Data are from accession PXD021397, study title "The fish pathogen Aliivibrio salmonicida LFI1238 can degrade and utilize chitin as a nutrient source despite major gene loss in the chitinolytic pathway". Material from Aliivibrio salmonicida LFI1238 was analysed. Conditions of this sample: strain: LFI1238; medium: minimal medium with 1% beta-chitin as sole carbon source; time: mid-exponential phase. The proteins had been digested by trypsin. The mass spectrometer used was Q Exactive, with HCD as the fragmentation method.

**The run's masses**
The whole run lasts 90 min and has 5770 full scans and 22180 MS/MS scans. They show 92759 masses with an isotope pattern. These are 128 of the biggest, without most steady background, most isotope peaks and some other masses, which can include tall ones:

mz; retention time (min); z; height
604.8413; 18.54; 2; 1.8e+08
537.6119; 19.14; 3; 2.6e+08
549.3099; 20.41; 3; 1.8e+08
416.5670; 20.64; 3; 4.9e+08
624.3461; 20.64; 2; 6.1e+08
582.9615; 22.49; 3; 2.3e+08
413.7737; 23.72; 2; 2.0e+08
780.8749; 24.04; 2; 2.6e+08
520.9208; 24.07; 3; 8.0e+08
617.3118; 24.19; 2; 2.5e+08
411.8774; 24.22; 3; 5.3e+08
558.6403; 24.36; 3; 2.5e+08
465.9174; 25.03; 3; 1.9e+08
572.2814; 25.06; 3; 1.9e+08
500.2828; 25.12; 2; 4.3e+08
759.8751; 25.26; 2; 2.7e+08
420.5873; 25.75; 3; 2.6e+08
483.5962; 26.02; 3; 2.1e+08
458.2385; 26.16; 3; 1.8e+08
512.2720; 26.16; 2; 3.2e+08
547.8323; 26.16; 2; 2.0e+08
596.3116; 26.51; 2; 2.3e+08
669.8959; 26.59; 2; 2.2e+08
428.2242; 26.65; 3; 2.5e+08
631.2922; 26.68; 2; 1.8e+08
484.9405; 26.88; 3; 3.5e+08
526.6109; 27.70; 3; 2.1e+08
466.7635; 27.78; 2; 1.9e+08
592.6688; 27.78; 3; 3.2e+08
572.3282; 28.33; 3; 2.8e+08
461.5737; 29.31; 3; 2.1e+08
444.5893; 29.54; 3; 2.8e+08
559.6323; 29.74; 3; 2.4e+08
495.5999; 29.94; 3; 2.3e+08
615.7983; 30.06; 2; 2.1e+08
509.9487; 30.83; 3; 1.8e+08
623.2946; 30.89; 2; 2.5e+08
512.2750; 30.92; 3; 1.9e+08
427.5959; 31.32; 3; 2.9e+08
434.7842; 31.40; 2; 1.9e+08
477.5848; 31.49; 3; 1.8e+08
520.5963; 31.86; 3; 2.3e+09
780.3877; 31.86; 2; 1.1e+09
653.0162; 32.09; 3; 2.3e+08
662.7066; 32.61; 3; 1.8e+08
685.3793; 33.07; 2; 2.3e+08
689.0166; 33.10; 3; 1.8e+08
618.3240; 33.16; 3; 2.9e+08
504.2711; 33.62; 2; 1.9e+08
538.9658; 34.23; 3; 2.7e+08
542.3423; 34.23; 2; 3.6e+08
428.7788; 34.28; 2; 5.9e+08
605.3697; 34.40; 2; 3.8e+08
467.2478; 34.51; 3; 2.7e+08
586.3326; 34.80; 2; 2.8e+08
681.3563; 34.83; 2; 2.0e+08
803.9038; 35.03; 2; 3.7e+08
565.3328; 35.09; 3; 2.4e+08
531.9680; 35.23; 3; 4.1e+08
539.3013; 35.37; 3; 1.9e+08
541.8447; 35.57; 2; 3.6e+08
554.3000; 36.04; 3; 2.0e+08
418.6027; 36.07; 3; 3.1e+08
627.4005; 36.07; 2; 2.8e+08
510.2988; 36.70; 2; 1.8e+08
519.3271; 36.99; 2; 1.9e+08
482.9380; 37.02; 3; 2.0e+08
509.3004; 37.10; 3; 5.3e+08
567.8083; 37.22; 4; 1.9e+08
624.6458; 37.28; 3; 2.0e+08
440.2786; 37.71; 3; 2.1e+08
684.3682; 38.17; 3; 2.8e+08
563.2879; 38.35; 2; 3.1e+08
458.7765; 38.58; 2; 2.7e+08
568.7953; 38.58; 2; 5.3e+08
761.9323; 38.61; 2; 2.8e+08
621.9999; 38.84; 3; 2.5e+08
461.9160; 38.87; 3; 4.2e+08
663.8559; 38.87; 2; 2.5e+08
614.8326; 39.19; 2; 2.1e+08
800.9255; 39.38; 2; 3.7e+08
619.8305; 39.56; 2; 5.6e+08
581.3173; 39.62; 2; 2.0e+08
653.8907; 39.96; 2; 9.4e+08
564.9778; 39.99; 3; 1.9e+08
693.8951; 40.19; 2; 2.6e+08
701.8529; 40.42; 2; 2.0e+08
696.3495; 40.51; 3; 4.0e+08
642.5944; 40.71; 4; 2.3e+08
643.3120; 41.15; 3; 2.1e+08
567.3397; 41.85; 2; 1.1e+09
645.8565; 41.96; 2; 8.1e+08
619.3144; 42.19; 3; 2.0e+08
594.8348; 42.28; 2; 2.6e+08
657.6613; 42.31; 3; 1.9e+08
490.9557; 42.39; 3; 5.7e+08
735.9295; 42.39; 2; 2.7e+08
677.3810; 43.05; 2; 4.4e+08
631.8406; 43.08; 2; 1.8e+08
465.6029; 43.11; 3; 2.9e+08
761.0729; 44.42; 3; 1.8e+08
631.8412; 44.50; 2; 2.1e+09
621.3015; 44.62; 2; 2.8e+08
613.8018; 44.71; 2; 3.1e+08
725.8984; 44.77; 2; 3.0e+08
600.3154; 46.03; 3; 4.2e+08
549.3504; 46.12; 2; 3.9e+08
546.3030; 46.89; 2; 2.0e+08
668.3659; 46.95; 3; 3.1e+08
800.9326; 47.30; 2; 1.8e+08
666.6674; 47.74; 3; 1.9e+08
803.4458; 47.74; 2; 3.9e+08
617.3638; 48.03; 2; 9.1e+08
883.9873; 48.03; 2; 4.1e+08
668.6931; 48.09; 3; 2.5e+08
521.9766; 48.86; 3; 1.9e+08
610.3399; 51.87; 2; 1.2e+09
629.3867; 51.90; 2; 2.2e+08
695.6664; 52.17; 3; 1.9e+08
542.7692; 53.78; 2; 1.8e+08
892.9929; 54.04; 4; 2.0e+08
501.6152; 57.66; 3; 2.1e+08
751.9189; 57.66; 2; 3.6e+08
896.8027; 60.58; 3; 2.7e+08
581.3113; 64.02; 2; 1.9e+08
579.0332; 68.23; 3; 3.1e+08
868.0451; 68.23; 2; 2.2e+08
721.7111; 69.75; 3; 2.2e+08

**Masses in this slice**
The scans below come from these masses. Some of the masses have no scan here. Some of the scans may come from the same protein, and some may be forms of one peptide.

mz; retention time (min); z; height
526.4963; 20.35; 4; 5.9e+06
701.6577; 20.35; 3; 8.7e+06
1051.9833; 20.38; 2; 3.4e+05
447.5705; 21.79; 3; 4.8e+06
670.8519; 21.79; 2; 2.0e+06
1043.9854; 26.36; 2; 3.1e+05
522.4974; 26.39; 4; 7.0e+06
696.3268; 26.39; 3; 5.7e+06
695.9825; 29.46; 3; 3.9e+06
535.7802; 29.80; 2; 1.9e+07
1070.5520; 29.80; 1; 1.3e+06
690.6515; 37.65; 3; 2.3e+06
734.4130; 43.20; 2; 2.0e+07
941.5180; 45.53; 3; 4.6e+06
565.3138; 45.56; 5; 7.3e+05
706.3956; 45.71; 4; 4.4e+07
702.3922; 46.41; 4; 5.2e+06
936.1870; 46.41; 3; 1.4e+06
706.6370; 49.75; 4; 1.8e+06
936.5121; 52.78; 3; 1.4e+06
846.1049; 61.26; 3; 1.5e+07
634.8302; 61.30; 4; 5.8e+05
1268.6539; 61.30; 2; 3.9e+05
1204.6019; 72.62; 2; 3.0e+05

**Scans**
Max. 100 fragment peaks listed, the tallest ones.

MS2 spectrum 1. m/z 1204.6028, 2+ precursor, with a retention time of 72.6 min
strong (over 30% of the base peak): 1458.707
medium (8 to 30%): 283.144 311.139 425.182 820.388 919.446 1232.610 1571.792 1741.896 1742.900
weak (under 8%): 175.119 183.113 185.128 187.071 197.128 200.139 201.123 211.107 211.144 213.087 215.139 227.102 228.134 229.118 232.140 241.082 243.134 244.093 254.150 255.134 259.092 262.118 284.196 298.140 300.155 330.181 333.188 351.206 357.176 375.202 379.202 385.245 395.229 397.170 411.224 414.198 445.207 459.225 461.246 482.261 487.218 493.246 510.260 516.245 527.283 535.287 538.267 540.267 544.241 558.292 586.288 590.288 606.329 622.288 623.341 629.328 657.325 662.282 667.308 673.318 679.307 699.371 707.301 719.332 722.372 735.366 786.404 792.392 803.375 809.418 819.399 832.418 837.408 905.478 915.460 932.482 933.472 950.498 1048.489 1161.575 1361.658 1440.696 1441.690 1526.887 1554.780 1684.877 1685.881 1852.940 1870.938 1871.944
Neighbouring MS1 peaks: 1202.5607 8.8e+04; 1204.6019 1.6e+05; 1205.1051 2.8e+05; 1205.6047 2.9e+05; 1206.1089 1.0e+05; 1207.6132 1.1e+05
Interpreted peaks:
| m/z | ion |
|---|---|
| 175.119 | y(1) |
| 232.140 | y(2) |
| 333.188 | y(3) |
| 461.246 | y(4) |
| 590.288 | y(5) |
| 719.332 | y(6) |
| 832.418 | y(7) |
| 919.446 | y(8) |
| 1048.489 | y(9) |
| 1161.575 | y(10) |
| 1232.610 | y(11) |
| 1361.658 | y(12) |
| 1458.707 | y(13) |
| 1571.792 | y(14) |
| 786.404 | y(14)(2+) |
| 1684.877 | y(15) |
| 1741.896 | y(16) |
| 1870.938 | y(17) |
| 311.139 | b(2) |
| 425.182 | b(3) |
| 538.267 | b(4) |
| 667.308 | b(5) |
| 837.408 | b(7) |
| 950.498 | b(8) |
| 1440.696 | y(13)-18 |
| 1441.690 | y(13)-17 |
| 1852.940 | y(17)-18 |
| 707.301 | b(6)-17 |
| 819.399 | b(7)-18 |
| 820.388 | b(7)-17 |
| 932.482 | b(8)-18 |
| 933.472 | b(8)-17 |
| 283.144 | a(2) |
| 809.418 | a(7) |
| 183.113 | internal SI-18 |
| 185.128 | internal AI |
| 187.071 | internal EG |
| 200.139 | internal NL-28 |
| 201.123 | internal SI |
| 211.144 | internal LP |
| 215.139 | internal LE-28 |
| 227.102 | internal PE |
| 228.134 | internal NL |
| 241.082 | internal EE-18 |
| 243.134 | internal LE |
| 259.092 | internal EE |
| 262.118 | internal FN |
| 284.196 | internal GLL |
| 298.140 | internal PEA |
| 300.155 | internal LEG |
| 357.176 | internal NLE |
| 375.202 | internal FNL |
| 411.224 | internal LPEA |
| 414.198 | internal NLEG |
| 540.267 | internal PEAIE |
| 1685.881 | y(15)+i |
| 1742.900 | y(16)+i |
| 1871.944 | y(17)+i |
Peptide call: YFNLEGLLPEAIESIEEQTGR [almost certain]
Protein: NAD-dependent malic enzyme (maeA, B6EK11)

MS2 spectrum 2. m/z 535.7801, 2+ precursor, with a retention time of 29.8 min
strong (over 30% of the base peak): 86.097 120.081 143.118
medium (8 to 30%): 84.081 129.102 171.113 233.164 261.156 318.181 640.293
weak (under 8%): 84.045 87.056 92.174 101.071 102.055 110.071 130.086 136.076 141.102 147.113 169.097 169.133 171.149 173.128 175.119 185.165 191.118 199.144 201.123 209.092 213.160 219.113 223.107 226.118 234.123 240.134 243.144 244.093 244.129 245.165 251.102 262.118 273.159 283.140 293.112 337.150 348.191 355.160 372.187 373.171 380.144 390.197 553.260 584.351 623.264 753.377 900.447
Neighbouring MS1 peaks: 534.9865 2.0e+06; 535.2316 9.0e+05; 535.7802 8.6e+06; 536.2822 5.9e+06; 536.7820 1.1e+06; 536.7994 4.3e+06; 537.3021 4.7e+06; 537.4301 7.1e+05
Interpreted peaks:
| m/z | ion |
|---|---|
| 147.113 | y(1) |
| 261.156 | y(2) |
| 390.197 | y(3) |
| 553.260 | y(4) |
| 640.293 | y(5) |
| 753.377 | y(6) |
| 900.447 | y(7) |
| 171.113 | b(2) |
| 318.181 | b(3) |
| 129.102 | y(1)-18 |
| 130.086 | y(1)-17 |
| 243.144 | y(2)-18 |
| 244.129 | y(2)-17 |
| 372.187 | y(3)-18 |
| 373.171 | y(3)-17 |
| 623.264 | y(5)-17 |
| 143.118 | a(2) |
| 173.128 | internal IS-28 |
| 201.123 | internal IS |
| 223.107 | internal SY-28 |
| 244.093 | internal EN |
| 251.102 | internal SY |
| 293.112 | internal YE |
| 348.191 | internal FIS |
| 380.144 | internal SYE |
| 84.045 | imm(E-18) |
| 84.081 | imm(K-17) |
| 86.097 | imm(L/I) |
| 87.056 | imm(N) |
| 102.055 | imm(E) |
| 120.081 | imm(F) |
| 136.076 | imm(Y) |
Peptide call: GLFISYENK [almost certain]
Protein: NAD-dependent malic enzyme (maeA, B6EK11)

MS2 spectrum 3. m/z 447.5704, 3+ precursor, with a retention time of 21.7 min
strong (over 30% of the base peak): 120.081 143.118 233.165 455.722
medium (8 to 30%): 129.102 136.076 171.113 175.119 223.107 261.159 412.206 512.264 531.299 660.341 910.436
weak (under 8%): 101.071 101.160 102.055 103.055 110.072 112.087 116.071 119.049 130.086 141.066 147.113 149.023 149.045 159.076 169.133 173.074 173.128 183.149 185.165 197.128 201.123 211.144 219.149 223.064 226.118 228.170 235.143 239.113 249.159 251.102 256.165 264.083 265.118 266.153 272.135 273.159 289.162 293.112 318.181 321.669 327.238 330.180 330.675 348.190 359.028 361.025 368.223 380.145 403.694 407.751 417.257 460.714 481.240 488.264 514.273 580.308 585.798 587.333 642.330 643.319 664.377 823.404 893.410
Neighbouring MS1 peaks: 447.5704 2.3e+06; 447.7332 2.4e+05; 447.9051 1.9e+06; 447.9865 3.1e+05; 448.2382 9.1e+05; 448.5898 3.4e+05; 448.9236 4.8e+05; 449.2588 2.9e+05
Relative to scan 2, this peptide measures about 270.14 Da heavier. The peaks in common include that scan's b(2) and b(3). Shifted by that mass: that scan's y(1) to 417.257 (y(3) here), y(2) to 531.299 (y(4) here), y(3) to 660.341 (y(5) here), y(4) to 823.404 (y(6) here), y(5) to 910.436 (y(7) here).
Interpreted peaks:
| m/z | ion |
|---|---|
| 175.119 | y(1) |
| 289.162 | y(2) |
| 417.257 | y(3) |
| 531.299 | y(4) |
| 266.153 | y(4)(2+) |
| 660.341 | y(5) |
| 330.675 | y(5)(2+) |
| 823.404 | y(6) |
| 412.206 | y(6)(2+) |
| 910.436 | y(7) |
| 455.722 | y(7)(2+) |
| 512.264 | y(8)(2+) |
| 585.798 | y(9)(2+) |
| 171.113 | b(2) |
| 318.181 | b(3) |
| 272.135 | y(2)-17 |
| 514.273 | y(4)-17 |
| 643.319 | y(5)-17 |
| 321.669 | y(5)-18(2+) |
| 403.694 | y(6)-17(2+) |
| 893.410 | y(7)-17 |
| 143.118 | a(2) |
| 173.128 | internal IS-28 |
| 201.123 | internal IS |
| 223.107 | internal SY-28 |
| 233.165 | internal LF-28 |
| 251.102 | internal SY |
| 261.159 | internal LF |
| 265.118 | internal YE-28 |
| 293.112 | internal YE |
| 330.180 | internal FIS-18 |
| 348.190 | internal FIS |
| 380.145 | internal SYE |
| 102.055 | imm(E) |
| 112.087 | imm(R-17) |
| 120.081 | imm(F) |
| 136.076 | imm(Y) |
Peptide call: GLFISYENKNR [almost certain]
Protein: NAD-dependent malic enzyme (maeA, B6EK11)

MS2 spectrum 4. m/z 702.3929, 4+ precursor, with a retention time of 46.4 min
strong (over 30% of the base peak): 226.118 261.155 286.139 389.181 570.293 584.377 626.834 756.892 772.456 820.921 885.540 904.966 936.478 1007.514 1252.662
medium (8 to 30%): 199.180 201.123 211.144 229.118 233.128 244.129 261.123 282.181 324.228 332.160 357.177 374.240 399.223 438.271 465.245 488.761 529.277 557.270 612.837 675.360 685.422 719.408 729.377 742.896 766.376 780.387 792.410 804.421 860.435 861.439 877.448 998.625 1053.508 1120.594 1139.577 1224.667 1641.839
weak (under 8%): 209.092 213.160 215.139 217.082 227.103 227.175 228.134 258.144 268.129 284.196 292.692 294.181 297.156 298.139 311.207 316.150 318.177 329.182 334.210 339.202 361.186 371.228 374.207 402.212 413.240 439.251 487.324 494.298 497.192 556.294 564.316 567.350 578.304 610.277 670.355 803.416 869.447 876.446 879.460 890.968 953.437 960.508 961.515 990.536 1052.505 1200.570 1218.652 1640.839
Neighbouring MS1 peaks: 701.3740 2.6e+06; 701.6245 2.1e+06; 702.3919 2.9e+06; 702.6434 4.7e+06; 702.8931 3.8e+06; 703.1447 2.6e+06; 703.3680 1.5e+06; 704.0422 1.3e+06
Interpreted peaks:
| m/z | ion |
|---|---|
| 261.155 | y(2) |
| 374.240 | y(3) |
| 487.324 | y(4) |
| 584.377 | y(5) |
| 292.692 | y(5)(2+) |
| 685.422 | y(6) |
| 772.456 | y(7) |
| 885.540 | y(8) |
| 998.625 | y(9) |
| 497.192 | b(4) |
| 610.277 | b(5) |
| 766.376 | b(6) |
| 488.761 | b(8)(2+) |
| 1139.577 | b(9) |
| 570.293 | b(9)(2+) |
| 1252.662 | b(10) |
| 626.834 | b(10)(2+) |
| 675.360 | b(11)(2+) |
| 756.892 | b(12)(2+) |
| 792.410 | b(13)(2+) |
| 1640.839 | b(14) |
| 820.921 | b(14)(2+) |
| 869.447 | b(15)(2+) |
| 904.966 | b(16)(2+) |
| 961.515 | b(17)(2+) |
| 244.129 | y(2)-17 |
| 567.350 | y(5)-17 |
| 334.210 | y(6)-18(2+) |
| 860.435 | b(15)-18(2+) |
| 1224.667 | a(10) |
| 199.180 | internal LL-28 |
| 201.123 | internal LS |
| 211.144 | internal PL |
| 226.118 | internal AGP |
| 227.175 | internal LL |
| 228.134 | internal LN |
| 233.128 | internal PY-28 |
| 261.123 | internal PY |
| 268.129 | internal STP-18 |
| 282.181 | internal PAL |
| 286.139 | internal STP |
| 297.156 | internal AGPA |
| 324.228 | internal PLL |
| 332.160 | internal PYA |
| 339.202 | internal GPAL |
| 374.207 | internal PLY |
| 389.181 | internal PYAG |
| 399.223 | internal LSTP |
| 438.271 | internal PLLN |
| 557.270 | internal PYAGPA |
| 1641.839 | b(14)+i |
Peptide call: MNNHIRPLYIPYAGPALLSTPLLNK [almost certain]
Protein: NAD-dependent malic enzyme (maeA, B6EK11)

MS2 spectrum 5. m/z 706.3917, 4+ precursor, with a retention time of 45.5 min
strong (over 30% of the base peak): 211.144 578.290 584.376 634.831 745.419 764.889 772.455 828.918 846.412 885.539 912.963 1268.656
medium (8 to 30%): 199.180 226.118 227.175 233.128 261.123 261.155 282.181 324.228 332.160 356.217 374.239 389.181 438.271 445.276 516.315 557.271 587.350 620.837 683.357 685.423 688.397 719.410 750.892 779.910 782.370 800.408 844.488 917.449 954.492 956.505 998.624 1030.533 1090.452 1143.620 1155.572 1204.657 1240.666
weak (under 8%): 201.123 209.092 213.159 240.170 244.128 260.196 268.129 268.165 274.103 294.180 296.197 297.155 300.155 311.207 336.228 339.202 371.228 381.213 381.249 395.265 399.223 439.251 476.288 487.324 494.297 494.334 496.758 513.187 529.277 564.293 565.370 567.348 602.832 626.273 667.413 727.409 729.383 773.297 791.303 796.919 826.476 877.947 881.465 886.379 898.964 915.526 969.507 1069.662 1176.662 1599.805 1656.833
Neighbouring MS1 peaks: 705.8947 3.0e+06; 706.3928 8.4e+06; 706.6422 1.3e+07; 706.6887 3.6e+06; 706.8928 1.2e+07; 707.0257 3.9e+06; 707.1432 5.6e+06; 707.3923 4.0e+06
Against scan 4, this peptide measures about 16.00 Da heavier. Recurring here: that scan's y(2), y(3), y(4), y(5), y(6), y(7), y(8) and y(9). Moved by the same mass, divided by the ion's charge: scan 4's b(4) to 513.187, b(5) to 626.273, b(6) to 782.370, b(8)(2+) to 496.758, b(9) to 1155.572.
Interpreted peaks:
| m/z | ion |
|---|---|
| 261.155 | y(2) |
| 374.239 | y(3) |
| 487.324 | y(4) |
| 584.376 | y(5) |
| 685.423 | y(6) |
| 772.455 | y(7) |
| 885.539 | y(8) |
| 998.624 | y(9) |
| 1069.662 | y(10) |
| 513.187 | b(4) |
| 626.273 | b(5) |
| 782.370 | b(6) |
| 496.758 | b(8)(2+) |
| 1155.572 | b(9) |
| 578.290 | b(9)(2+) |
| 1268.656 | b(10) |
| 634.831 | b(10)(2+) |
| 683.357 | b(11)(2+) |
| 764.889 | b(12)(2+) |
| 1599.805 | b(13) |
| 800.408 | b(13)(2+) |
| 1656.833 | b(14) |
| 828.918 | b(14)(2+) |
| 912.963 | b(16)(2+) |
| 969.507 | b(17)(2+) |
| 244.128 | y(2)-17 |
| 567.348 | y(5)-17 |
| 667.413 | y(6)-18 |
| 1204.657 | b(10)-64 |
| 1240.666 | a(10) |
| 199.180 | internal LL-28 |
| 201.123 | internal LS |
| 211.144 | internal PL |
| 226.118 | internal AGP |
| 227.175 | internal LL |
| 233.128 | internal PY-28 |
| 261.123 | internal PY |
| 282.181 | internal PAL |
| 297.155 | internal AGPA |
| 324.228 | internal PLL |
| 332.160 | internal PYA |
| 339.202 | internal GPAL |
| 389.181 | internal PYAG |
| 395.265 | internal PALL |
| 399.223 | internal LSTP |
| 438.271 | internal PLLN |
| 557.271 | internal PYAGPA |
Peptide call: M[Oxidation]NNHIRPLYIPYAGPALLSTPLLNK [almost certain]
Protein: NAD-dependent malic enzyme (maeA, B6EK11)
Another precursor seems to contribute: SGETEDATIADLAVGTAAGQIK, 3+, precursor 706.69. Ions: y(2) 260.196, b(3) 274.103, y(4) 445.276, y(5) 516.315, y(6) 587.350, y(7) 688.397, y(8) 745.419, b(8) 791.303, y(9) 844.488, y(10) 915.526, b(11) 1090.452

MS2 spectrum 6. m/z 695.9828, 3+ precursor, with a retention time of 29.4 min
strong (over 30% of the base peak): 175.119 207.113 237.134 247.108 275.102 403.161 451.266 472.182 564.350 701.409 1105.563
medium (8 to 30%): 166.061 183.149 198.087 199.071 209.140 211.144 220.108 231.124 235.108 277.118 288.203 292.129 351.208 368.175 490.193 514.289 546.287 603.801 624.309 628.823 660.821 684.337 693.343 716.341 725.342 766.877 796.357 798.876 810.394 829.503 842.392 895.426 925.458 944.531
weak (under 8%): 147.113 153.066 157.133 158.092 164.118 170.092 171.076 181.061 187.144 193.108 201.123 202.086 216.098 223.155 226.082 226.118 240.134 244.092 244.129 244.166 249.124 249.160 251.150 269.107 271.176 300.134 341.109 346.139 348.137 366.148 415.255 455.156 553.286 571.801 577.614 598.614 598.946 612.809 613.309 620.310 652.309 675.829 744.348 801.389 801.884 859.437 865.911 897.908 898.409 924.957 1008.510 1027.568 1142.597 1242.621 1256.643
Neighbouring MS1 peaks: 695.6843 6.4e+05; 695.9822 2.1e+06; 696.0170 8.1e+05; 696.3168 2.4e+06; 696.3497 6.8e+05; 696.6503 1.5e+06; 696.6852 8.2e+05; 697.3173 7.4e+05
Interpreted peaks:
| m/z | ion |
|---|---|
| 175.119 | y(1) |
| 288.203 | y(2) |
| 451.266 | y(3) |
| 564.350 | y(4) |
| 701.409 | y(5) |
| 351.208 | y(5)(2+) |
| 829.503 | y(6) |
| 415.255 | y(6)(2+) |
| 944.531 | y(7) |
| 546.287 | y(8)(2+) |
| 603.801 | y(9)(2+) |
| 660.821 | y(10)(2+) |
| 725.342 | y(11)(2+) |
| 798.876 | y(12)(2+) |
| 842.392 | y(13)(2+) |
| 275.102 | b(2) |
| 403.161 | b(3) |
| 490.193 | b(4) |
| 158.092 | y(1)-17 |
| 271.176 | y(2)-17 |
| 1027.568 | y(8)-64 |
| 514.289 | y(8)-64(2+) |
| 1142.597 | y(9)-64 |
| 571.801 | y(9)-64(2+) |
| 1256.643 | y(10)-64 |
| 628.823 | y(10)-64(2+) |
| 652.309 | y(10)-17(2+) |
| 693.343 | y(11)-64(2+) |
| 716.341 | y(11)-18(2+) |
| 766.877 | y(12)-64(2+) |
| 810.394 | y(13)-64(2+) |
| 897.908 | y(14)-17(2+) |
| 472.182 | b(4)-18 |
| 247.108 | a(2) |
| 198.087 | internal QS-18 |
| 207.113 | internal SF-28 |
| 216.098 | internal QS |
| 223.155 | internal HI-28 |
| 226.082 | internal EN-18 |
| 235.108 | internal SF |
| 244.092 | internal EN |
| 244.129 | internal DK |
| 249.124 | internal FE-28 |
| 251.150 | internal HI |
| 277.118 | internal FE |
| 292.129 | internal YQ |
| 898.409 | y(14)-17(2+)+i |
Peptide call: [Gln->pyro-Glu]-QYQSFENDM[Oxidation]DKHIYLR [almost certain]
Protein: NAD-dependent malic enzyme (maeA, B6EK11)

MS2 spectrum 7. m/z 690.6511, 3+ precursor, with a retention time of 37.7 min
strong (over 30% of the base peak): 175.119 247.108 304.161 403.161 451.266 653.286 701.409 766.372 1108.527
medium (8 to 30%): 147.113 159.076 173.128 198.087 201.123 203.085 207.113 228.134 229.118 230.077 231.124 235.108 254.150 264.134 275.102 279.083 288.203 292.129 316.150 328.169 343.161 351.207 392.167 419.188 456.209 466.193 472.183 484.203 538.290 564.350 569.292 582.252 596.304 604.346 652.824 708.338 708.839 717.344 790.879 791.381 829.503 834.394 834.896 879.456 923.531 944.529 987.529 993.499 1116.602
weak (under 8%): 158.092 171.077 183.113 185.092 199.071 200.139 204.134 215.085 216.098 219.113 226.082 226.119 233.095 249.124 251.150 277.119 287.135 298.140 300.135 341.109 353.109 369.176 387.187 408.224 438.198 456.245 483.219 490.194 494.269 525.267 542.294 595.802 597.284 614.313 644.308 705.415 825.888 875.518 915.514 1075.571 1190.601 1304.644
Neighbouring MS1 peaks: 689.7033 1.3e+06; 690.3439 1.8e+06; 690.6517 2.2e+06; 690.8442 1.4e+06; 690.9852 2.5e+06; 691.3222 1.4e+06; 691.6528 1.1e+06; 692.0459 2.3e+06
Relative to scan 6, this peptide measures about 16.00 Da lighter. Recurring here: scan 6's y(1), y(2), y(3), y(4), y(5), y(5)(2+), y(6) and y(7). Moved by the same mass, divided by the ion's charge: scan 6's y(8)(2+) to 538.290, y(9)(2+) to 595.802, y(10)(2+) to 652.824, y(11)(2+) to 717.344, y(12)(2+) to 790.879.
Interpreted peaks:
| m/z | ion |
|---|---|
| 175.119 | y(1) |
| 288.203 | y(2) |
| 451.266 | y(3) |
| 564.350 | y(4) |
| 701.409 | y(5) |
| 351.207 | y(5)(2+) |
| 829.503 | y(6) |
| 944.529 | y(7) |
| 1075.571 | y(8) |
| 538.290 | y(8)(2+) |
| 1190.601 | y(9) |
| 595.802 | y(9)(2+) |
| 1304.644 | y(10) |
| 652.824 | y(10)(2+) |
| 717.344 | y(11)(2+) |
| 790.879 | y(12)(2+) |
| 834.394 | y(13)(2+) |
| 275.102 | b(2) |
| 403.161 | b(3) |
| 490.194 | b(4) |
| 158.092 | y(1)-17 |
| 644.308 | y(10)-17(2+) |
| 708.338 | y(11)-18(2+) |
| 825.888 | y(13)-17(2+) |
| 472.183 | b(4)-18 |
| 247.108 | a(2) |
| 494.269 | internal DKHI |
| 596.304 | y(9)(2+)+i |
| 708.839 | y(11)-18(2+)+i |
| 791.381 | y(12)(2+)+i |
| 834.896 | y(13)(2+)+i |
Peptide call: [Gln->pyro-Glu]-QYQSFENDMDKHIYLR [almost certain]
Protein: NAD-dependent malic enzyme (maeA, B6EK11)
Another precursor seems to contribute: ASIDNLLAYDER, 2+, precursor 690.34. Ions: b(2) 159.076, y(2) 304.161, b(4) 387.187, y(3) 419.188, y(4) 582.252, b(6) 614.313, y(5) 653.286, y(6) 766.372, y(7) 879.456, y(8) 993.499, y(9) 1108.527

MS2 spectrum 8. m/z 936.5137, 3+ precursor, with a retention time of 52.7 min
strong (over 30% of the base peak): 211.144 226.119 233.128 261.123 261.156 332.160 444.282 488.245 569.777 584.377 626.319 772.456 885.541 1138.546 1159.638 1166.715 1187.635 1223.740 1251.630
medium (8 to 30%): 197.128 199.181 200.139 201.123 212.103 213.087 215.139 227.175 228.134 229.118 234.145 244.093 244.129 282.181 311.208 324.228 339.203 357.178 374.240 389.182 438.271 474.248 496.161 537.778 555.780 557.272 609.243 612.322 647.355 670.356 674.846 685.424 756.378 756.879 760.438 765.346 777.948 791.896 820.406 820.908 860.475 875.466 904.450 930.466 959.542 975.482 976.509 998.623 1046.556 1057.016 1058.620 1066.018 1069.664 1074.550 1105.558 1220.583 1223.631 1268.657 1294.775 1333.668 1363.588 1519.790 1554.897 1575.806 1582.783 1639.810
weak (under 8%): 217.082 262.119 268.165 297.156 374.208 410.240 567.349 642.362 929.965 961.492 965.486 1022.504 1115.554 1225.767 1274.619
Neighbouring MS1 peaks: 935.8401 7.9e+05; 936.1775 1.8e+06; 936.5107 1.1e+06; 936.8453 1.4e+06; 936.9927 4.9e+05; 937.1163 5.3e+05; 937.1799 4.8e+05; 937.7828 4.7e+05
Interpreted peaks:
| m/z | ion |
|---|---|
| 261.156 | y(2) |
| 374.240 | y(3) |
| 584.377 | y(5) |
| 685.424 | y(6) |
| 772.456 | y(7) |
| 885.541 | y(8) |
| 998.623 | y(9) |
| 1069.664 | y(10) |
| 1166.715 | y(11) |
| 1223.740 | y(12) |
| 1294.775 | y(13) |
| 1554.897 | y(15) |
| 777.948 | y(15)(2+) |
| 976.509 | b(8) |
| 244.129 | y(2)-17 |
| 567.349 | y(5)-17 |
| 226.119 | internal AGP |
| 282.181 | internal PAL |
| 297.156 | internal AGPA |
| 324.228 | internal PLL |
| 332.160 | internal PYA |
| 339.203 | internal GPAL |
| 374.208 | internal PLY |
| 389.182 | internal PYAG |
| 438.271 | internal PLLN |
| 557.272 | internal PYAGPA |
Peptide call: MNNHIRPLYIPYAGPALLSTPLLNK picked at isotope +1 [more likely than not] or MN[Deamidated]NHIRPLYIPYAGPALLSTPLLNK [less likely] or MNN[Deamidated]HIRPLYIPYAGPALLSTPLLNK [less likely]
Protein: NAD-dependent malic enzyme (maeA, B6EK11)

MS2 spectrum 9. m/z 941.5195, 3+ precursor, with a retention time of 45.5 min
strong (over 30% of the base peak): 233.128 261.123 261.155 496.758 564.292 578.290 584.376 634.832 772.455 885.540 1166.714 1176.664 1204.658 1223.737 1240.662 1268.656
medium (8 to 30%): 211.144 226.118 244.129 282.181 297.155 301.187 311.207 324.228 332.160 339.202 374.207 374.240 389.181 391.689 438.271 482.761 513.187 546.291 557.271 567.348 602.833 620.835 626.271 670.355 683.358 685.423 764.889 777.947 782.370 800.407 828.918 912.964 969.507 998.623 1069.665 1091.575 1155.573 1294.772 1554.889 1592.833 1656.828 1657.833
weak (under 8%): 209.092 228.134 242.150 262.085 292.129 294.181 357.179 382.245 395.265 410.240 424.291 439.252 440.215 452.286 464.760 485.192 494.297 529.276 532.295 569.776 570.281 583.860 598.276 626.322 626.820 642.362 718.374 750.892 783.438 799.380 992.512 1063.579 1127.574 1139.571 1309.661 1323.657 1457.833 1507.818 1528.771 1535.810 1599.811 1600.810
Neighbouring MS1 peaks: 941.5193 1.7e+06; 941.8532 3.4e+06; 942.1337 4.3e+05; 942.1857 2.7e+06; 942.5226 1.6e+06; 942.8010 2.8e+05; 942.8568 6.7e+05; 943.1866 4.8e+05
The same neutral mass as scan 5, at another charge and at about the same time. The peaks in common include that scan's y(2), y(3), y(5), y(6), y(7), y(8), y(9) and y(10).
Interpreted peaks:
| m/z | ion |
|---|---|
| 261.155 | y(2) |
| 374.240 | y(3) |
| 584.376 | y(5) |
| 685.423 | y(6) |
| 772.455 | y(7) |
| 885.540 | y(8) |
| 998.623 | y(9) |
| 1069.665 | y(10) |
| 1166.714 | y(11) |
| 583.860 | y(11)(2+) |
| 1223.737 | y(12) |
| 1294.772 | y(13) |
| 1457.833 | y(14) |
| 1554.889 | y(15) |
| 777.947 | y(15)(2+) |
| 262.085 | b(2) |
| 513.187 | b(4) |
| 626.271 | b(5) |
| 782.370 | b(6) |
| 391.689 | b(6)(2+) |
| 440.215 | b(7)(2+) |
| 992.512 | b(8) |
| 496.758 | b(8)(2+) |
| 1155.573 | b(9) |
| 578.290 | b(9)(2+) |
| 1268.656 | b(10) |
| 634.832 | b(10)(2+) |
| 683.358 | b(11)(2+) |
| 1528.771 | b(12) |
| 764.889 | b(12)(2+) |
| 1599.811 | b(13) |
| 800.407 | b(13)(2+) |
| 1656.828 | b(14) |
| 828.918 | b(14)(2+) |
| 912.964 | b(16)(2+) |
| 969.507 | b(17)(2+) |
| 244.129 | y(2)-17 |
| 567.348 | y(5)-17 |
| 718.374 | b(6)-64 |
| 1091.575 | b(9)-64 |
| 569.776 | b(9)-17(2+) |
| 1204.658 | b(10)-64 |
| 626.322 | b(10)-17(2+) |
| 1535.810 | b(13)-64 |
| 1592.833 | b(14)-64 |
| 485.192 | a(4) |
| 598.276 | a(5) |
| 1127.574 | a(9) |
| 1240.662 | a(10) |
| 211.144 | internal PL |
| 226.118 | internal AGP |
| 228.134 | internal LN |
| 233.128 | internal PY-28 |
| 261.123 | internal PY |
| 282.181 | internal PAL |
| 292.129 | internal YAG |
| 297.155 | internal AGPA |
| 324.228 | internal PLL |
| 332.160 | internal PYA |
| 339.202 | internal GPAL |
| 374.207 | internal PLY |
| 389.181 | internal PYAG |
| 395.265 | internal PALL |
| 438.271 | internal PLLN |
| 557.271 | internal PYAGPA |
| 570.281 | b(9)-17(2+)+i |
| 626.820 | b(10)-17(2+)+i |
| 1600.810 | b(13)+i |
| 1657.833 | b(14)+i |
Peptide call: M[Oxidation]NNHIRPLYIPYAGPALLSTPLLNK [almost certain]
Protein: NAD-dependent malic enzyme (maeA, B6EK11)

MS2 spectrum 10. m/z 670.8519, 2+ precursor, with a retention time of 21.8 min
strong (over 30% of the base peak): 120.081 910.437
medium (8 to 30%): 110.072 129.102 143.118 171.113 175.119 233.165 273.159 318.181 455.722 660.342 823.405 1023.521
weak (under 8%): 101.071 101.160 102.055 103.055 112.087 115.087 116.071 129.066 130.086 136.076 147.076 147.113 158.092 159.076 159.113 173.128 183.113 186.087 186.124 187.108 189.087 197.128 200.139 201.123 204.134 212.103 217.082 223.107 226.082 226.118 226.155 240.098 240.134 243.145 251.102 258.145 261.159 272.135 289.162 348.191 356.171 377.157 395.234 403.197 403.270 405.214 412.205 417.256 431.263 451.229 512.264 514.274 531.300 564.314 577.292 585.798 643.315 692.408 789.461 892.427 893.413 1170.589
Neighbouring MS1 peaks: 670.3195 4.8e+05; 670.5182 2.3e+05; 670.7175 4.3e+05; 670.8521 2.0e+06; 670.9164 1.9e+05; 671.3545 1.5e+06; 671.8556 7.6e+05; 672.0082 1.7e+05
Same neutral mass as scan 3, in a different charge state and at about the same time. Recurring here: scan 3's y(4), y(5), y(6), y(6)(2+), y(7), y(7)(2+), y(8)(2+) and y(9)(2+).
Interpreted peaks:
| m/z | ion |
|---|---|
| 175.119 | y(1) |
| 289.162 | y(2) |
| 417.256 | y(3) |
| 531.300 | y(4) |
| 660.342 | y(5) |
| 823.405 | y(6) |
| 412.205 | y(6)(2+) |
| 910.437 | y(7) |
| 455.722 | y(7)(2+) |
| 1023.521 | y(8) |
| 512.264 | y(8)(2+) |
| 1170.589 | y(9) |
| 585.798 | y(9)(2+) |
| 171.113 | b(2) |
| 318.181 | b(3) |
| 431.263 | b(4) |
| 158.092 | y(1)-17 |
| 272.135 | y(2)-17 |
| 514.274 | y(4)-17 |
| 643.315 | y(5)-17 |
| 403.197 | y(6)-18(2+) |
| 892.427 | y(7)-18 |
| 893.413 | y(7)-17 |
| 143.118 | a(2) |
| 403.270 | a(4) |
| 173.128 | internal IS-28 |
| 183.113 | internal IS-18 |
| 201.123 | internal IS |
| 223.107 | internal SY-28 |
| 233.165 | internal LF-28 |
| 243.145 | internal NK |
| 251.102 | internal SY |
| 261.159 | internal LF |
| 348.191 | internal FIS |
| 102.055 | imm(E) |
| 112.087 | imm(R-17) |
| 120.081 | imm(F) |
| 136.076 | imm(Y) |
Peptide call: GLFISYENKNR [almost certain]
Protein: NAD-dependent malic enzyme (maeA, B6EK11)

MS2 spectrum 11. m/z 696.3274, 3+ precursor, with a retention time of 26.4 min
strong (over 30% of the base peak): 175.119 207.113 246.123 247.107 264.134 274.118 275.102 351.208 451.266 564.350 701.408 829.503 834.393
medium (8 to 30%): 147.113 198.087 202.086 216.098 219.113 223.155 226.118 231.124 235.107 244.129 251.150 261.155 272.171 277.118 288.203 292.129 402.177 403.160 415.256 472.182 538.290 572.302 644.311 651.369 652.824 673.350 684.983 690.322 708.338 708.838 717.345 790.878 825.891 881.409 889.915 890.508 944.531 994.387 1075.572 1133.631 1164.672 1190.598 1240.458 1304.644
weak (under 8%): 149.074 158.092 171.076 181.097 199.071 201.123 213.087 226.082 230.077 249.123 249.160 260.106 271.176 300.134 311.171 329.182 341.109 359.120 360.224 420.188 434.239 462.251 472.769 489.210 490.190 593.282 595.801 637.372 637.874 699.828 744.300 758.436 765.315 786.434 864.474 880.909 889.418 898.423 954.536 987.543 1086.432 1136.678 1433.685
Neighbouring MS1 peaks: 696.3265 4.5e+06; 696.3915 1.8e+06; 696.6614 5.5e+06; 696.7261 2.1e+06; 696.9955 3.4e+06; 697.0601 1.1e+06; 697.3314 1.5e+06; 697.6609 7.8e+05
Relative to scan 7, the neutral mass is about 17.03 Da heavier. Shared peaks include that scan's y(8)(2+), y(9), y(9)(2+), y(10), y(10)(2+), y(11)(2+), y(12)(2+) and y(13)(2+). Shifted by that mass: scan 7's b(2) to 292.129, b(3) to 420.188.
Interpreted peaks:
| m/z | ion |
|---|---|
| 175.119 | y(1) |
| 288.203 | y(2) |
| 451.266 | y(3) |
| 564.350 | y(4) |
| 701.408 | y(5) |
| 351.208 | y(5)(2+) |
| 829.503 | y(6) |
| 415.256 | y(6)(2+) |
| 944.531 | y(7) |
| 472.769 | y(7)(2+) |
| 1075.572 | y(8) |
| 538.290 | y(8)(2+) |
| 1190.598 | y(9) |
| 595.801 | y(9)(2+) |
| 1304.644 | y(10) |
| 652.824 | y(10)(2+) |
| 1433.685 | y(11) |
| 717.345 | y(11)(2+) |
| 790.878 | y(12)(2+) |
| 834.393 | y(13)(2+) |
| 898.423 | y(14)(2+) |
| 292.129 | b(2) |
| 420.188 | b(3) |
| 158.092 | y(1)-17 |
| 271.176 | y(2)-17 |
| 434.239 | y(3)-17 |
| 644.311 | y(10)-17(2+) |
| 708.338 | y(11)-18(2+) |
| 708.838 | y(11)-17(2+) |
| 889.418 | y(14)-18(2+) |
| 889.915 | y(14)-17(2+) |
| 274.118 | b(2)-18 |
| 275.102 | b(2)-17 |
| 402.177 | b(3)-18 |
| 403.160 | b(3)-17 |
| 489.210 | b(4)-18 |
| 490.190 | b(4)-17 |
| 765.315 | b(6)-18 |
| 994.387 | b(8)-18 |
| 1240.458 | b(10)-18 |
| 264.134 | a(2) |
| 690.322 | precursor-18(3+) |
| 198.087 | internal QS-18 |
| 207.113 | internal SF-28 |
| 216.098 | internal QS |
| 223.155 | internal HI-28 |
| 230.077 | internal ND |
| 235.107 | internal SF |
| 244.129 | internal DK |
| 249.123 | internal FE-28 |
| 251.150 | internal HI |
| 277.118 | internal FE |
| 341.109 | internal END-18 |
| 359.120 | internal END |
Peptide call: QYQSFENDMDKHIYLR [almost certain]
Protein: NAD-dependent malic enzyme (maeA, B6EK11)
Another precursor seems to contribute: ISQILNREPLHITPDVNK, 3+, precursor 696.39. Ions: y(1) 147.113, b(2) 201.123, y(2) 261.155, b(3) 329.182, y(3) 360.224, y(5) 572.302, y(6) 673.350, y(7) 786.434, b(8) 954.536, y(10) 1133.631, b(10) 1164.672

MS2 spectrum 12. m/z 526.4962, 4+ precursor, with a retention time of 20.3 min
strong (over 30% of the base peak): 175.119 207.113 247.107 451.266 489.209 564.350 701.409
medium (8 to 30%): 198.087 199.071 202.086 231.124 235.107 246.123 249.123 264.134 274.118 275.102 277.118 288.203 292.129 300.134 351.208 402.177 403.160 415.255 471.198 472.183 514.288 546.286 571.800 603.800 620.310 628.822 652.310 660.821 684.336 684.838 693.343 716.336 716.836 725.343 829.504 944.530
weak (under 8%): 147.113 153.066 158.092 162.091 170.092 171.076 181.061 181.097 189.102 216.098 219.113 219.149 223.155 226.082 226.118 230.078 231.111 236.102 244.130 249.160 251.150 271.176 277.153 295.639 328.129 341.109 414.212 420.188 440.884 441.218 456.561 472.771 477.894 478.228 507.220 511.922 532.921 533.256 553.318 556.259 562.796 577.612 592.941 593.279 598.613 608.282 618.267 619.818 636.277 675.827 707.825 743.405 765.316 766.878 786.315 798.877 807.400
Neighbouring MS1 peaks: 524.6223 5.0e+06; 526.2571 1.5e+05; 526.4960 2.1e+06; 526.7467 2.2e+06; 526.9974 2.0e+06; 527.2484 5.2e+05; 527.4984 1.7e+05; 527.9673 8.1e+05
Relative to scan 11, this peptide measures about 16.00 Da heavier. The peaks in common include scan 11's y(3), y(4), y(5), y(5)(2+), y(6), y(6)(2+), y(7) and y(7)(2+). Moved by the same mass, divided by the ion's charge: that scan's y(8)(2+) to 546.286, y(9)(2+) to 603.800, y(10)(2+) to 660.821, y(11)(2+) to 725.343, y(12)(2+) to 798.877.
Interpreted peaks:
| m/z | ion |
|---|---|
| 175.119 | y(1) |
| 288.203 | y(2) |
| 451.266 | y(3) |
| 564.350 | y(4) |
| 701.409 | y(5) |
| 351.208 | y(5)(2+) |
| 829.504 | y(6) |
| 415.255 | y(6)(2+) |
| 944.530 | y(7) |
| 472.771 | y(7)(2+) |
| 546.286 | y(8)(2+) |
| 603.800 | y(9)(2+) |
| 660.821 | y(10)(2+) |
| 440.884 | y(10)(3+) |
| 725.343 | y(11)(2+) |
| 798.877 | y(12)(2+) |
| 532.921 | y(12)(3+) |
| 292.129 | b(2) |
| 420.188 | b(3) |
| 507.220 | b(4) |
| 158.092 | y(1)-17 |
| 271.176 | y(2)-17 |
| 514.288 | y(8)-64(2+) |
| 571.800 | y(9)-64(2+) |
| 628.822 | y(10)-64(2+) |
| 652.310 | y(10)-17(2+) |
| 693.343 | y(11)-64(2+) |
| 716.336 | y(11)-18(2+) |
| 716.836 | y(11)-17(2+) |
| 766.878 | y(12)-64(2+) |
| 274.118 | b(2)-18 |
| 275.102 | b(2)-17 |
| 402.177 | b(3)-18 |
| 403.160 | b(3)-17 |
| 489.209 | b(4)-18 |
| 636.277 | b(5)-18 |
| 765.316 | b(6)-18 |
| 264.134 | a(2) |
| 198.087 | internal QS-18 |
| 207.113 | internal SF-28 |
| 216.098 | internal QS |
| 223.155 | internal HI-28 |
| 230.078 | internal ND |
| 235.107 | internal SF |
| 244.130 | internal DK |
| 249.123 | internal FE-28 |
| 249.160 | internal IY-28 |
| 251.150 | internal HI |
| 277.118 | internal FE |
| 277.153 | internal IY |
| 414.212 | internal HIY |
| 441.218 | y(10)(3+)+i |
| 533.256 | y(12)(3+)+i |
Peptide call: QYQSFENDM[Oxidation]DKHIYLR [almost certain]
Protein: NAD-dependent malic enzyme (maeA, B6EK11)

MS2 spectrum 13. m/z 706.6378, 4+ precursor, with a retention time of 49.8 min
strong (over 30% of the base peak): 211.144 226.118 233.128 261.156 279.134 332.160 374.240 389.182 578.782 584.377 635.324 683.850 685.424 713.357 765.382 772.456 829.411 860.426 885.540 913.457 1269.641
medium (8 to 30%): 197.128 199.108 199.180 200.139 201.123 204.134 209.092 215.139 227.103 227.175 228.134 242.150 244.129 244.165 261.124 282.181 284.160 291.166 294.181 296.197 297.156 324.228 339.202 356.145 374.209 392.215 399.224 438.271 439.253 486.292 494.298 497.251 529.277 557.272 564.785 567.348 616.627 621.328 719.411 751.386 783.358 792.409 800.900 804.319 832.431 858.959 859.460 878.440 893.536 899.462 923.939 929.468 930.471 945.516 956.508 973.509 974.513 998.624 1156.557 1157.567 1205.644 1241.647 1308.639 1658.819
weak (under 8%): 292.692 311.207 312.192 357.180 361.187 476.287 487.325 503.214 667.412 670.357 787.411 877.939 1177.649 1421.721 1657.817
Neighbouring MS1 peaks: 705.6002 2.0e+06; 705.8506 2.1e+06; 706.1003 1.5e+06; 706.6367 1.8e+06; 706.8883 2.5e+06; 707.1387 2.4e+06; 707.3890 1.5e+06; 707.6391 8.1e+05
Interpreted peaks:
| m/z | ion |
|---|---|
| 261.156 | y(2) |
| 374.240 | y(3) |
| 487.325 | y(4) |
| 244.165 | y(4)(2+) |
| 584.377 | y(5) |
| 292.692 | y(5)(2+) |
| 685.424 | y(6) |
| 772.456 | y(7) |
| 885.540 | y(8) |
| 998.624 | y(9) |
| 783.358 | b(6) |
| 497.251 | b(8)(2+) |
| 1156.557 | b(9) |
| 578.782 | b(9)(2+) |
| 1269.641 | b(10) |
| 635.324 | b(10)(2+) |
| 683.850 | b(11)(2+) |
| 765.382 | b(12)(2+) |
| 800.900 | b(13)(2+) |
| 1657.817 | b(14) |
| 829.411 | b(14)(2+) |
| 877.939 | b(15)(2+) |
| 913.457 | b(16)(2+) |
| 244.129 | y(2)-17 |
| 567.348 | y(5)-17 |
| 667.412 | y(6)-18 |
| 1205.644 | b(10)-64 |
| 1241.647 | a(10) |
| 199.108 | internal TP |
| 199.180 | internal LL-28 |
| 200.139 | internal LN-28 |
| 201.123 | internal LS |
| 211.144 | internal PL |
| 226.118 | internal AGP |
| 227.175 | internal LL |
| 228.134 | internal LN |
| 233.128 | internal PY-28 |
| 261.124 | internal PY |
| 282.181 | internal PAL |
| 294.181 | internal TPL-18 |
| 297.156 | internal AGPA |
| 312.192 | internal TPL |
| 324.228 | internal PLL |
| 332.160 | internal PYA |
| 339.202 | internal GPAL |
| 374.209 | internal PLY |
| 389.182 | internal PYAG |
| 399.224 | internal LSTP |
| 438.271 | internal PLLN |
| 557.272 | internal PYAGPA |
| 878.440 | b(15)(2+)+i |
| 1157.567 | b(9)+i |
| 1658.819 | b(14)+i |
Peptide call: M[Oxidation]NN[Deamidated]HIRPLYIPYAGPALLSTPLLNK [about even] or M[Oxidation]N[Deamidated]NHIRPLYIPYAGPALLSTPLLNK [about even]
Protein: NAD-dependent malic enzyme (maeA, B6EK11)

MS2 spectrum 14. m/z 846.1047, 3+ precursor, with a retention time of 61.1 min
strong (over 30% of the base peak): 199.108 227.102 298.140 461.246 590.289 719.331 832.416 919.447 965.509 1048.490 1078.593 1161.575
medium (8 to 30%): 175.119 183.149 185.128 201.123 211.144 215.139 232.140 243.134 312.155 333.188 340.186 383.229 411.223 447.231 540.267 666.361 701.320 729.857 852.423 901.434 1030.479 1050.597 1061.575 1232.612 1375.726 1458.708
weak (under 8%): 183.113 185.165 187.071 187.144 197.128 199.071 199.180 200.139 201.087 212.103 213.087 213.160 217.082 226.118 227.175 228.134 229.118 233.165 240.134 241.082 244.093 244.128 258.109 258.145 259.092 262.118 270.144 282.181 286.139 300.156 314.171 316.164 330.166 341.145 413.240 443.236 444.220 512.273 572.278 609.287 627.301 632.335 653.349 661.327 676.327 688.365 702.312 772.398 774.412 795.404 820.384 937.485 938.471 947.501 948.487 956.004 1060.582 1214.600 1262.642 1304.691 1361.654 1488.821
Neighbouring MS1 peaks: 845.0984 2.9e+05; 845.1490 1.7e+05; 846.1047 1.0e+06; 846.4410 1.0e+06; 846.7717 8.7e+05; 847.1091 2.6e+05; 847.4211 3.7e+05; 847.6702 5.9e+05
Relative to scan 1, this peptide measures about 128.10 Da heavier. Shared peaks include that scan's y(6), y(7), y(8), y(9), y(10), y(11), y(12) and y(13). Moved by the same mass: that scan's b(4) to 666.361 (b(5) here), b(5) to 795.404 (b(6) here), b(7) to 965.509 (b(8) here), b(8) to 1078.593 (b(9) here).
Interpreted peaks:
| m/z | ion |
|---|---|
| 175.119 | y(1) |
| 232.140 | y(2) |
| 333.188 | y(3) |
| 461.246 | y(4) |
| 590.289 | y(5) |
| 719.331 | y(6) |
| 832.416 | y(7) |
| 919.447 | y(8) |
| 1048.490 | y(9) |
| 1161.575 | y(10) |
| 1232.612 | y(11) |
| 1361.654 | y(12) |
| 1458.708 | y(13) |
| 729.857 | y(13)(2+) |
| 666.361 | b(5) |
| 795.404 | b(6) |
| 852.423 | b(7) |
| 965.509 | b(8) |
| 1078.593 | b(9) |
| 1304.691 | b(11) |
| 1375.726 | b(12) |
| 688.365 | b(12)(2+) |
| 1488.821 | b(13) |
| 316.164 | y(3)-17 |
| 443.236 | y(4)-18 |
| 444.220 | y(4)-17 |
| 572.278 | y(5)-18 |
| 701.320 | y(6)-18 |
| 901.434 | y(8)-18 |
| 1030.479 | y(9)-18 |
| 1214.600 | y(11)-18 |
| 947.501 | b(8)-18 |
| 948.487 | b(8)-17 |
| 1060.582 | b(9)-18 |
| 1061.575 | b(9)-17 |
| 1050.597 | a(9) |
| 183.113 | internal SI-18 |
| 183.149 | internal LP-28 |
| 185.128 | internal AI |
| 187.071 | internal EG |
| 199.071 | internal ES-18 |
| 199.108 | internal PE-28 |
| 199.180 | internal LL-28 |
| 200.139 | internal NL-28 |
| 201.087 | internal EA |
| 201.123 | internal SI |
| 211.144 | internal LP |
| 215.139 | internal LE-28 |
| 217.082 | internal ES |
| 227.102 | internal PE |
| 227.175 | internal LL |
| 228.134 | internal NL |
| 241.082 | internal EE-18 |
| 243.134 | internal LE |
| 258.109 | internal EQ |
| 259.092 | internal EE |
| 262.118 | internal FN |
| 298.140 | internal PEA |
| 300.156 | internal LEG |
| 312.155 | internal IES-18 |
| 314.171 | internal EAI |
| 330.166 | internal IES |
| 340.186 | internal LPE |
| 411.223 | internal LPEA |
| 413.240 | internal LEGL |
| 540.267 | internal PEAIE |
| 627.301 | internal PEAIES |
Peptide call: KYFNLEGLLPEAIESIEEQTGR [almost certain]
Protein: NAD-dependent malic enzyme (maeA, B6EK11)

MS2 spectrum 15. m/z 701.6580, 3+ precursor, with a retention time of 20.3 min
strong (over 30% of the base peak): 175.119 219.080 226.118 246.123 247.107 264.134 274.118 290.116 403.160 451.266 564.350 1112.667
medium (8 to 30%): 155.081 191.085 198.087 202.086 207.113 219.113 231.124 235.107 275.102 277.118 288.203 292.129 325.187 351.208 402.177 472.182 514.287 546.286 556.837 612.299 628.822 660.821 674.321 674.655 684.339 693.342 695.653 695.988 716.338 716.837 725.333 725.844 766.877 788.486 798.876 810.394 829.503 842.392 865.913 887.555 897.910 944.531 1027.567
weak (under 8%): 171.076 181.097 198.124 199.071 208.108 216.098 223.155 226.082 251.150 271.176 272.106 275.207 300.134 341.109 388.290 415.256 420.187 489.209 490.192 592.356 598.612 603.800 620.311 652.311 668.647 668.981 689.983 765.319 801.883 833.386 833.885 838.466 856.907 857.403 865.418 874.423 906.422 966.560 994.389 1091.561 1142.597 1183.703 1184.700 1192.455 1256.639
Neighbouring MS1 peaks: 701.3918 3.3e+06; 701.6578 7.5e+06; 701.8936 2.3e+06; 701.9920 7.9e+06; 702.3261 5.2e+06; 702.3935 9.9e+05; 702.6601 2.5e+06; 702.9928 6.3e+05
Same neutral mass as scan 12, at another charge and at about the same time. The peaks in common include scan 12's y(5)(2+), y(6), y(6)(2+), y(7), y(8)(2+), y(9)(2+), y(10)(2+) and y(12)(2+).
Interpreted peaks:
| m/z | ion |
|---|---|
| 175.119 | y(1) |
| 288.203 | y(2) |
| 451.266 | y(3) |
| 564.350 | y(4) |
| 351.208 | y(5)(2+) |
| 829.503 | y(6) |
| 415.256 | y(6)(2+) |
| 944.531 | y(7) |
| 1091.561 | y(8) |
| 546.286 | y(8)(2+) |
| 603.800 | y(9)(2+) |
| 660.821 | y(10)(2+) |
| 798.876 | y(12)(2+) |
| 842.392 | y(13)(2+) |
| 906.422 | y(14)(2+) |
| 292.129 | b(2) |
| 420.187 | b(3) |
| 271.176 | y(2)-17 |
| 1027.567 | y(8)-64 |
| 514.287 | y(8)-64(2+) |
| 1142.597 | y(9)-64 |
| 1256.639 | y(10)-64 |
| 628.822 | y(10)-64(2+) |
| 652.311 | y(10)-17(2+) |
| 716.338 | y(11)-18(2+) |
| 766.877 | y(12)-64(2+) |
| 810.394 | y(13)-64(2+) |
| 833.386 | y(13)-18(2+) |
| 833.885 | y(13)-17(2+) |
| 874.423 | y(14)-64(2+) |
| 897.910 | y(14)-17(2+) |
| 274.118 | b(2)-18 |
| 275.102 | b(2)-17 |
| 402.177 | b(3)-18 |
| 403.160 | b(3)-17 |
| 489.209 | b(4)-18 |
| 490.192 | b(4)-17 |
| 765.319 | b(6)-18 |
| 994.389 | b(8)-18 |
| 264.134 | a(2) |
| 695.653 | precursor-18(3+) |
| 695.988 | precursor-17(3+) |
| 716.837 | y(11)-18(2+)+i |
Peptide call: QYQSFENDM[Oxidation]DKHIYLR [almost certain]
Protein: NAD-dependent malic enzyme (maeA, B6EK11)
Another precursor seems to contribute: M[Oxidation]AAPQVSAEILKK, 2+, precursor 701.39. Ions: b(2) 219.080, y(2) 275.207, b(3) 290.116, y(3) 388.290, y(7) 788.486, y(8) 887.555, y(10) 1112.667, y(11) 1183.703

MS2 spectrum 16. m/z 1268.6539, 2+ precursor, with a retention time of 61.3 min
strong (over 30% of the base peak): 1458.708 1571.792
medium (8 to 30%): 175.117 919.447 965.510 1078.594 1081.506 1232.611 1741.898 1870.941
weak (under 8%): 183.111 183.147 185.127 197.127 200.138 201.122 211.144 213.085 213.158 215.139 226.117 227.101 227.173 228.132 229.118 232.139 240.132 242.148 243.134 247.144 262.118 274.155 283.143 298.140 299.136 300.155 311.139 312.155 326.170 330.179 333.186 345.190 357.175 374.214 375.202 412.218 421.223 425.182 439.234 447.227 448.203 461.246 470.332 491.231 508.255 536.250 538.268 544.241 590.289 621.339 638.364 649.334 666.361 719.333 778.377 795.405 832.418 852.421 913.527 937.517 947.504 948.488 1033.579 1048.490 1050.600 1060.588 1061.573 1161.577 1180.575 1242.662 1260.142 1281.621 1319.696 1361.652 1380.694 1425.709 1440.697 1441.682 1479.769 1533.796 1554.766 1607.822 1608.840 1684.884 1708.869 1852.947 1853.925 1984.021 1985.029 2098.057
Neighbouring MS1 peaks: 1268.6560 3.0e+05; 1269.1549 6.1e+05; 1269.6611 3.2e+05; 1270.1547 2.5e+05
Same neutral mass as scan 14, at another charge and at about the same time. The peaks in common include scan 14's y(6), y(7), y(8), y(9), y(10), y(11), y(12) and y(13).
Interpreted peaks:
| m/z | ion |
|---|---|
| 175.117 | y(1) |
| 232.139 | y(2) |
| 333.186 | y(3) |
| 461.246 | y(4) |
| 590.289 | y(5) |
| 719.333 | y(6) |
| 832.418 | y(7) |
| 919.447 | y(8) |
| 1048.490 | y(9) |
| 1161.577 | y(10) |
| 1232.611 | y(11) |
| 1361.652 | y(12) |
| 1458.708 | y(13) |
| 1571.792 | y(14) |
| 1684.884 | y(15) |
| 1741.898 | y(16) |
| 1870.941 | y(17) |
| 1984.021 | y(18) |
| 2098.057 | y(19) |
| 439.234 | b(3) |
| 666.361 | b(5) |
| 795.405 | b(6) |
| 852.421 | b(7) |
| 965.510 | b(8) |
| 1078.594 | b(9) |
| 1440.697 | y(13)-18 |
| 1441.682 | y(13)-17 |
| 1554.766 | y(14)-17 |
| 1853.925 | y(17)-17 |
| 274.155 | b(2)-18 |
| 421.223 | b(3)-18 |
| 536.250 | b(4)-17 |
| 649.334 | b(5)-17 |
| 778.377 | b(6)-17 |
| 947.504 | b(8)-18 |
| 948.488 | b(8)-17 |
| 1060.588 | b(9)-18 |
| 1061.573 | b(9)-17 |
| 638.364 | a(5) |
| 937.517 | a(8) |
| 1050.600 | a(9) |
| 1260.142 | precursor-17(2+) |
| 183.111 | internal SI-18 |
| 183.147 | internal LP-28 |
| 185.127 | internal AI |
| 200.138 | internal NL-28 |
| 201.122 | internal SI |
| 211.144 | internal LP |
| 215.139 | internal LE-28 |
| 227.101 | internal PE |
| 227.173 | internal LL |
| 228.132 | internal NL |
| 243.134 | internal LE |
| 262.118 | internal FN |
| 283.143 | internal YF-28 |
| 298.140 | internal PEA |
| 300.155 | internal LEG |
| 311.139 | internal YF |
| 357.175 | internal NLE |
| 375.202 | internal FNL |
| 425.182 | internal YFN |
| 538.268 | internal YFNL |
| 1985.029 | y(18)+i |
Peptide call: KYFNLEGLLPEAIESIEEQTGR [almost certain]
Protein: NAD-dependent malic enzyme (maeA, B6EK11)

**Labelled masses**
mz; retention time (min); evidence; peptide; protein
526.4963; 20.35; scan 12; QYQSFENDM[Oxidation]DKHIYLR; maeA
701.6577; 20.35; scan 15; QYQSFENDM[Oxidation]DKHIYLR; maeA
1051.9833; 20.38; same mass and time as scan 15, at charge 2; QYQSFENDM[Oxidation]DKHIYLR; maeA
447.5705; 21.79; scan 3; GLFISYENKNR; maeA
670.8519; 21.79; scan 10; GLFISYENKNR; maeA
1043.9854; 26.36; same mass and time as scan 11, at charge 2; QYQSFENDMDKHIYLR; maeA
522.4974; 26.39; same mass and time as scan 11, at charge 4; QYQSFENDMDKHIYLR; maeA
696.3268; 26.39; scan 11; QYQSFENDMDKHIYLR; maeA
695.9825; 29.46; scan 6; [Gln->pyro-Glu]-QYQSFENDM[Oxidation]DKHIYLR; maeA
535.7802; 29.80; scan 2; GLFISYENK; maeA
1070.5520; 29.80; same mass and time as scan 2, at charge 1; GLFISYENK; maeA
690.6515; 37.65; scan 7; [Gln->pyro-Glu]-QYQSFENDMDKHIYLR; maeA
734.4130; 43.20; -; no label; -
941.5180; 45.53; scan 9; M[Oxidation]NNHIRPLYIPYAGPALLSTPLLNK; maeA
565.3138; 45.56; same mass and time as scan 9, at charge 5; M[Oxidation]NNHIRPLYIPYAGPALLSTPLLNK; maeA
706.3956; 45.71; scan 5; M[Oxidation]NNHIRPLYIPYAGPALLSTPLLNK; maeA
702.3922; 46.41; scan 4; MNNHIRPLYIPYAGPALLSTPLLNK; maeA
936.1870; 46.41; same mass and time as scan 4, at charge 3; MNNHIRPLYIPYAGPALLSTPLLNK; maeA
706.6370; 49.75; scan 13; M[Oxidation]NN[Deamidated]HIRPLYIPYAGPALLSTPLLNK (site uncertain); maeA
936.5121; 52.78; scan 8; MNNHIRPLYIPYAGPALLSTPLLNK picked at isotope +1 (uncertain); maeA
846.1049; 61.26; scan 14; KYFNLEGLLPEAIESIEEQTGR; maeA
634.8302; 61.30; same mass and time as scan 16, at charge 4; KYFNLEGLLPEAIESIEEQTGR; maeA
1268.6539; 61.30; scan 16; KYFNLEGLLPEAIESIEEQTGR; maeA
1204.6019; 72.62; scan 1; YFNLEGLLPEAIESIEEQTGR; maeA

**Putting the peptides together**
- Scans 1, 2, 3, 4, 5, 6, 7, 8, 9, 10, 11, 12, 13, 14, 15 and 16: 6 peptides of NAD-dependent malic enzyme (maeA, B6EK11). These scans cover residues 1-25, 35-56, 60-75 and 121-131 of its 562 residues.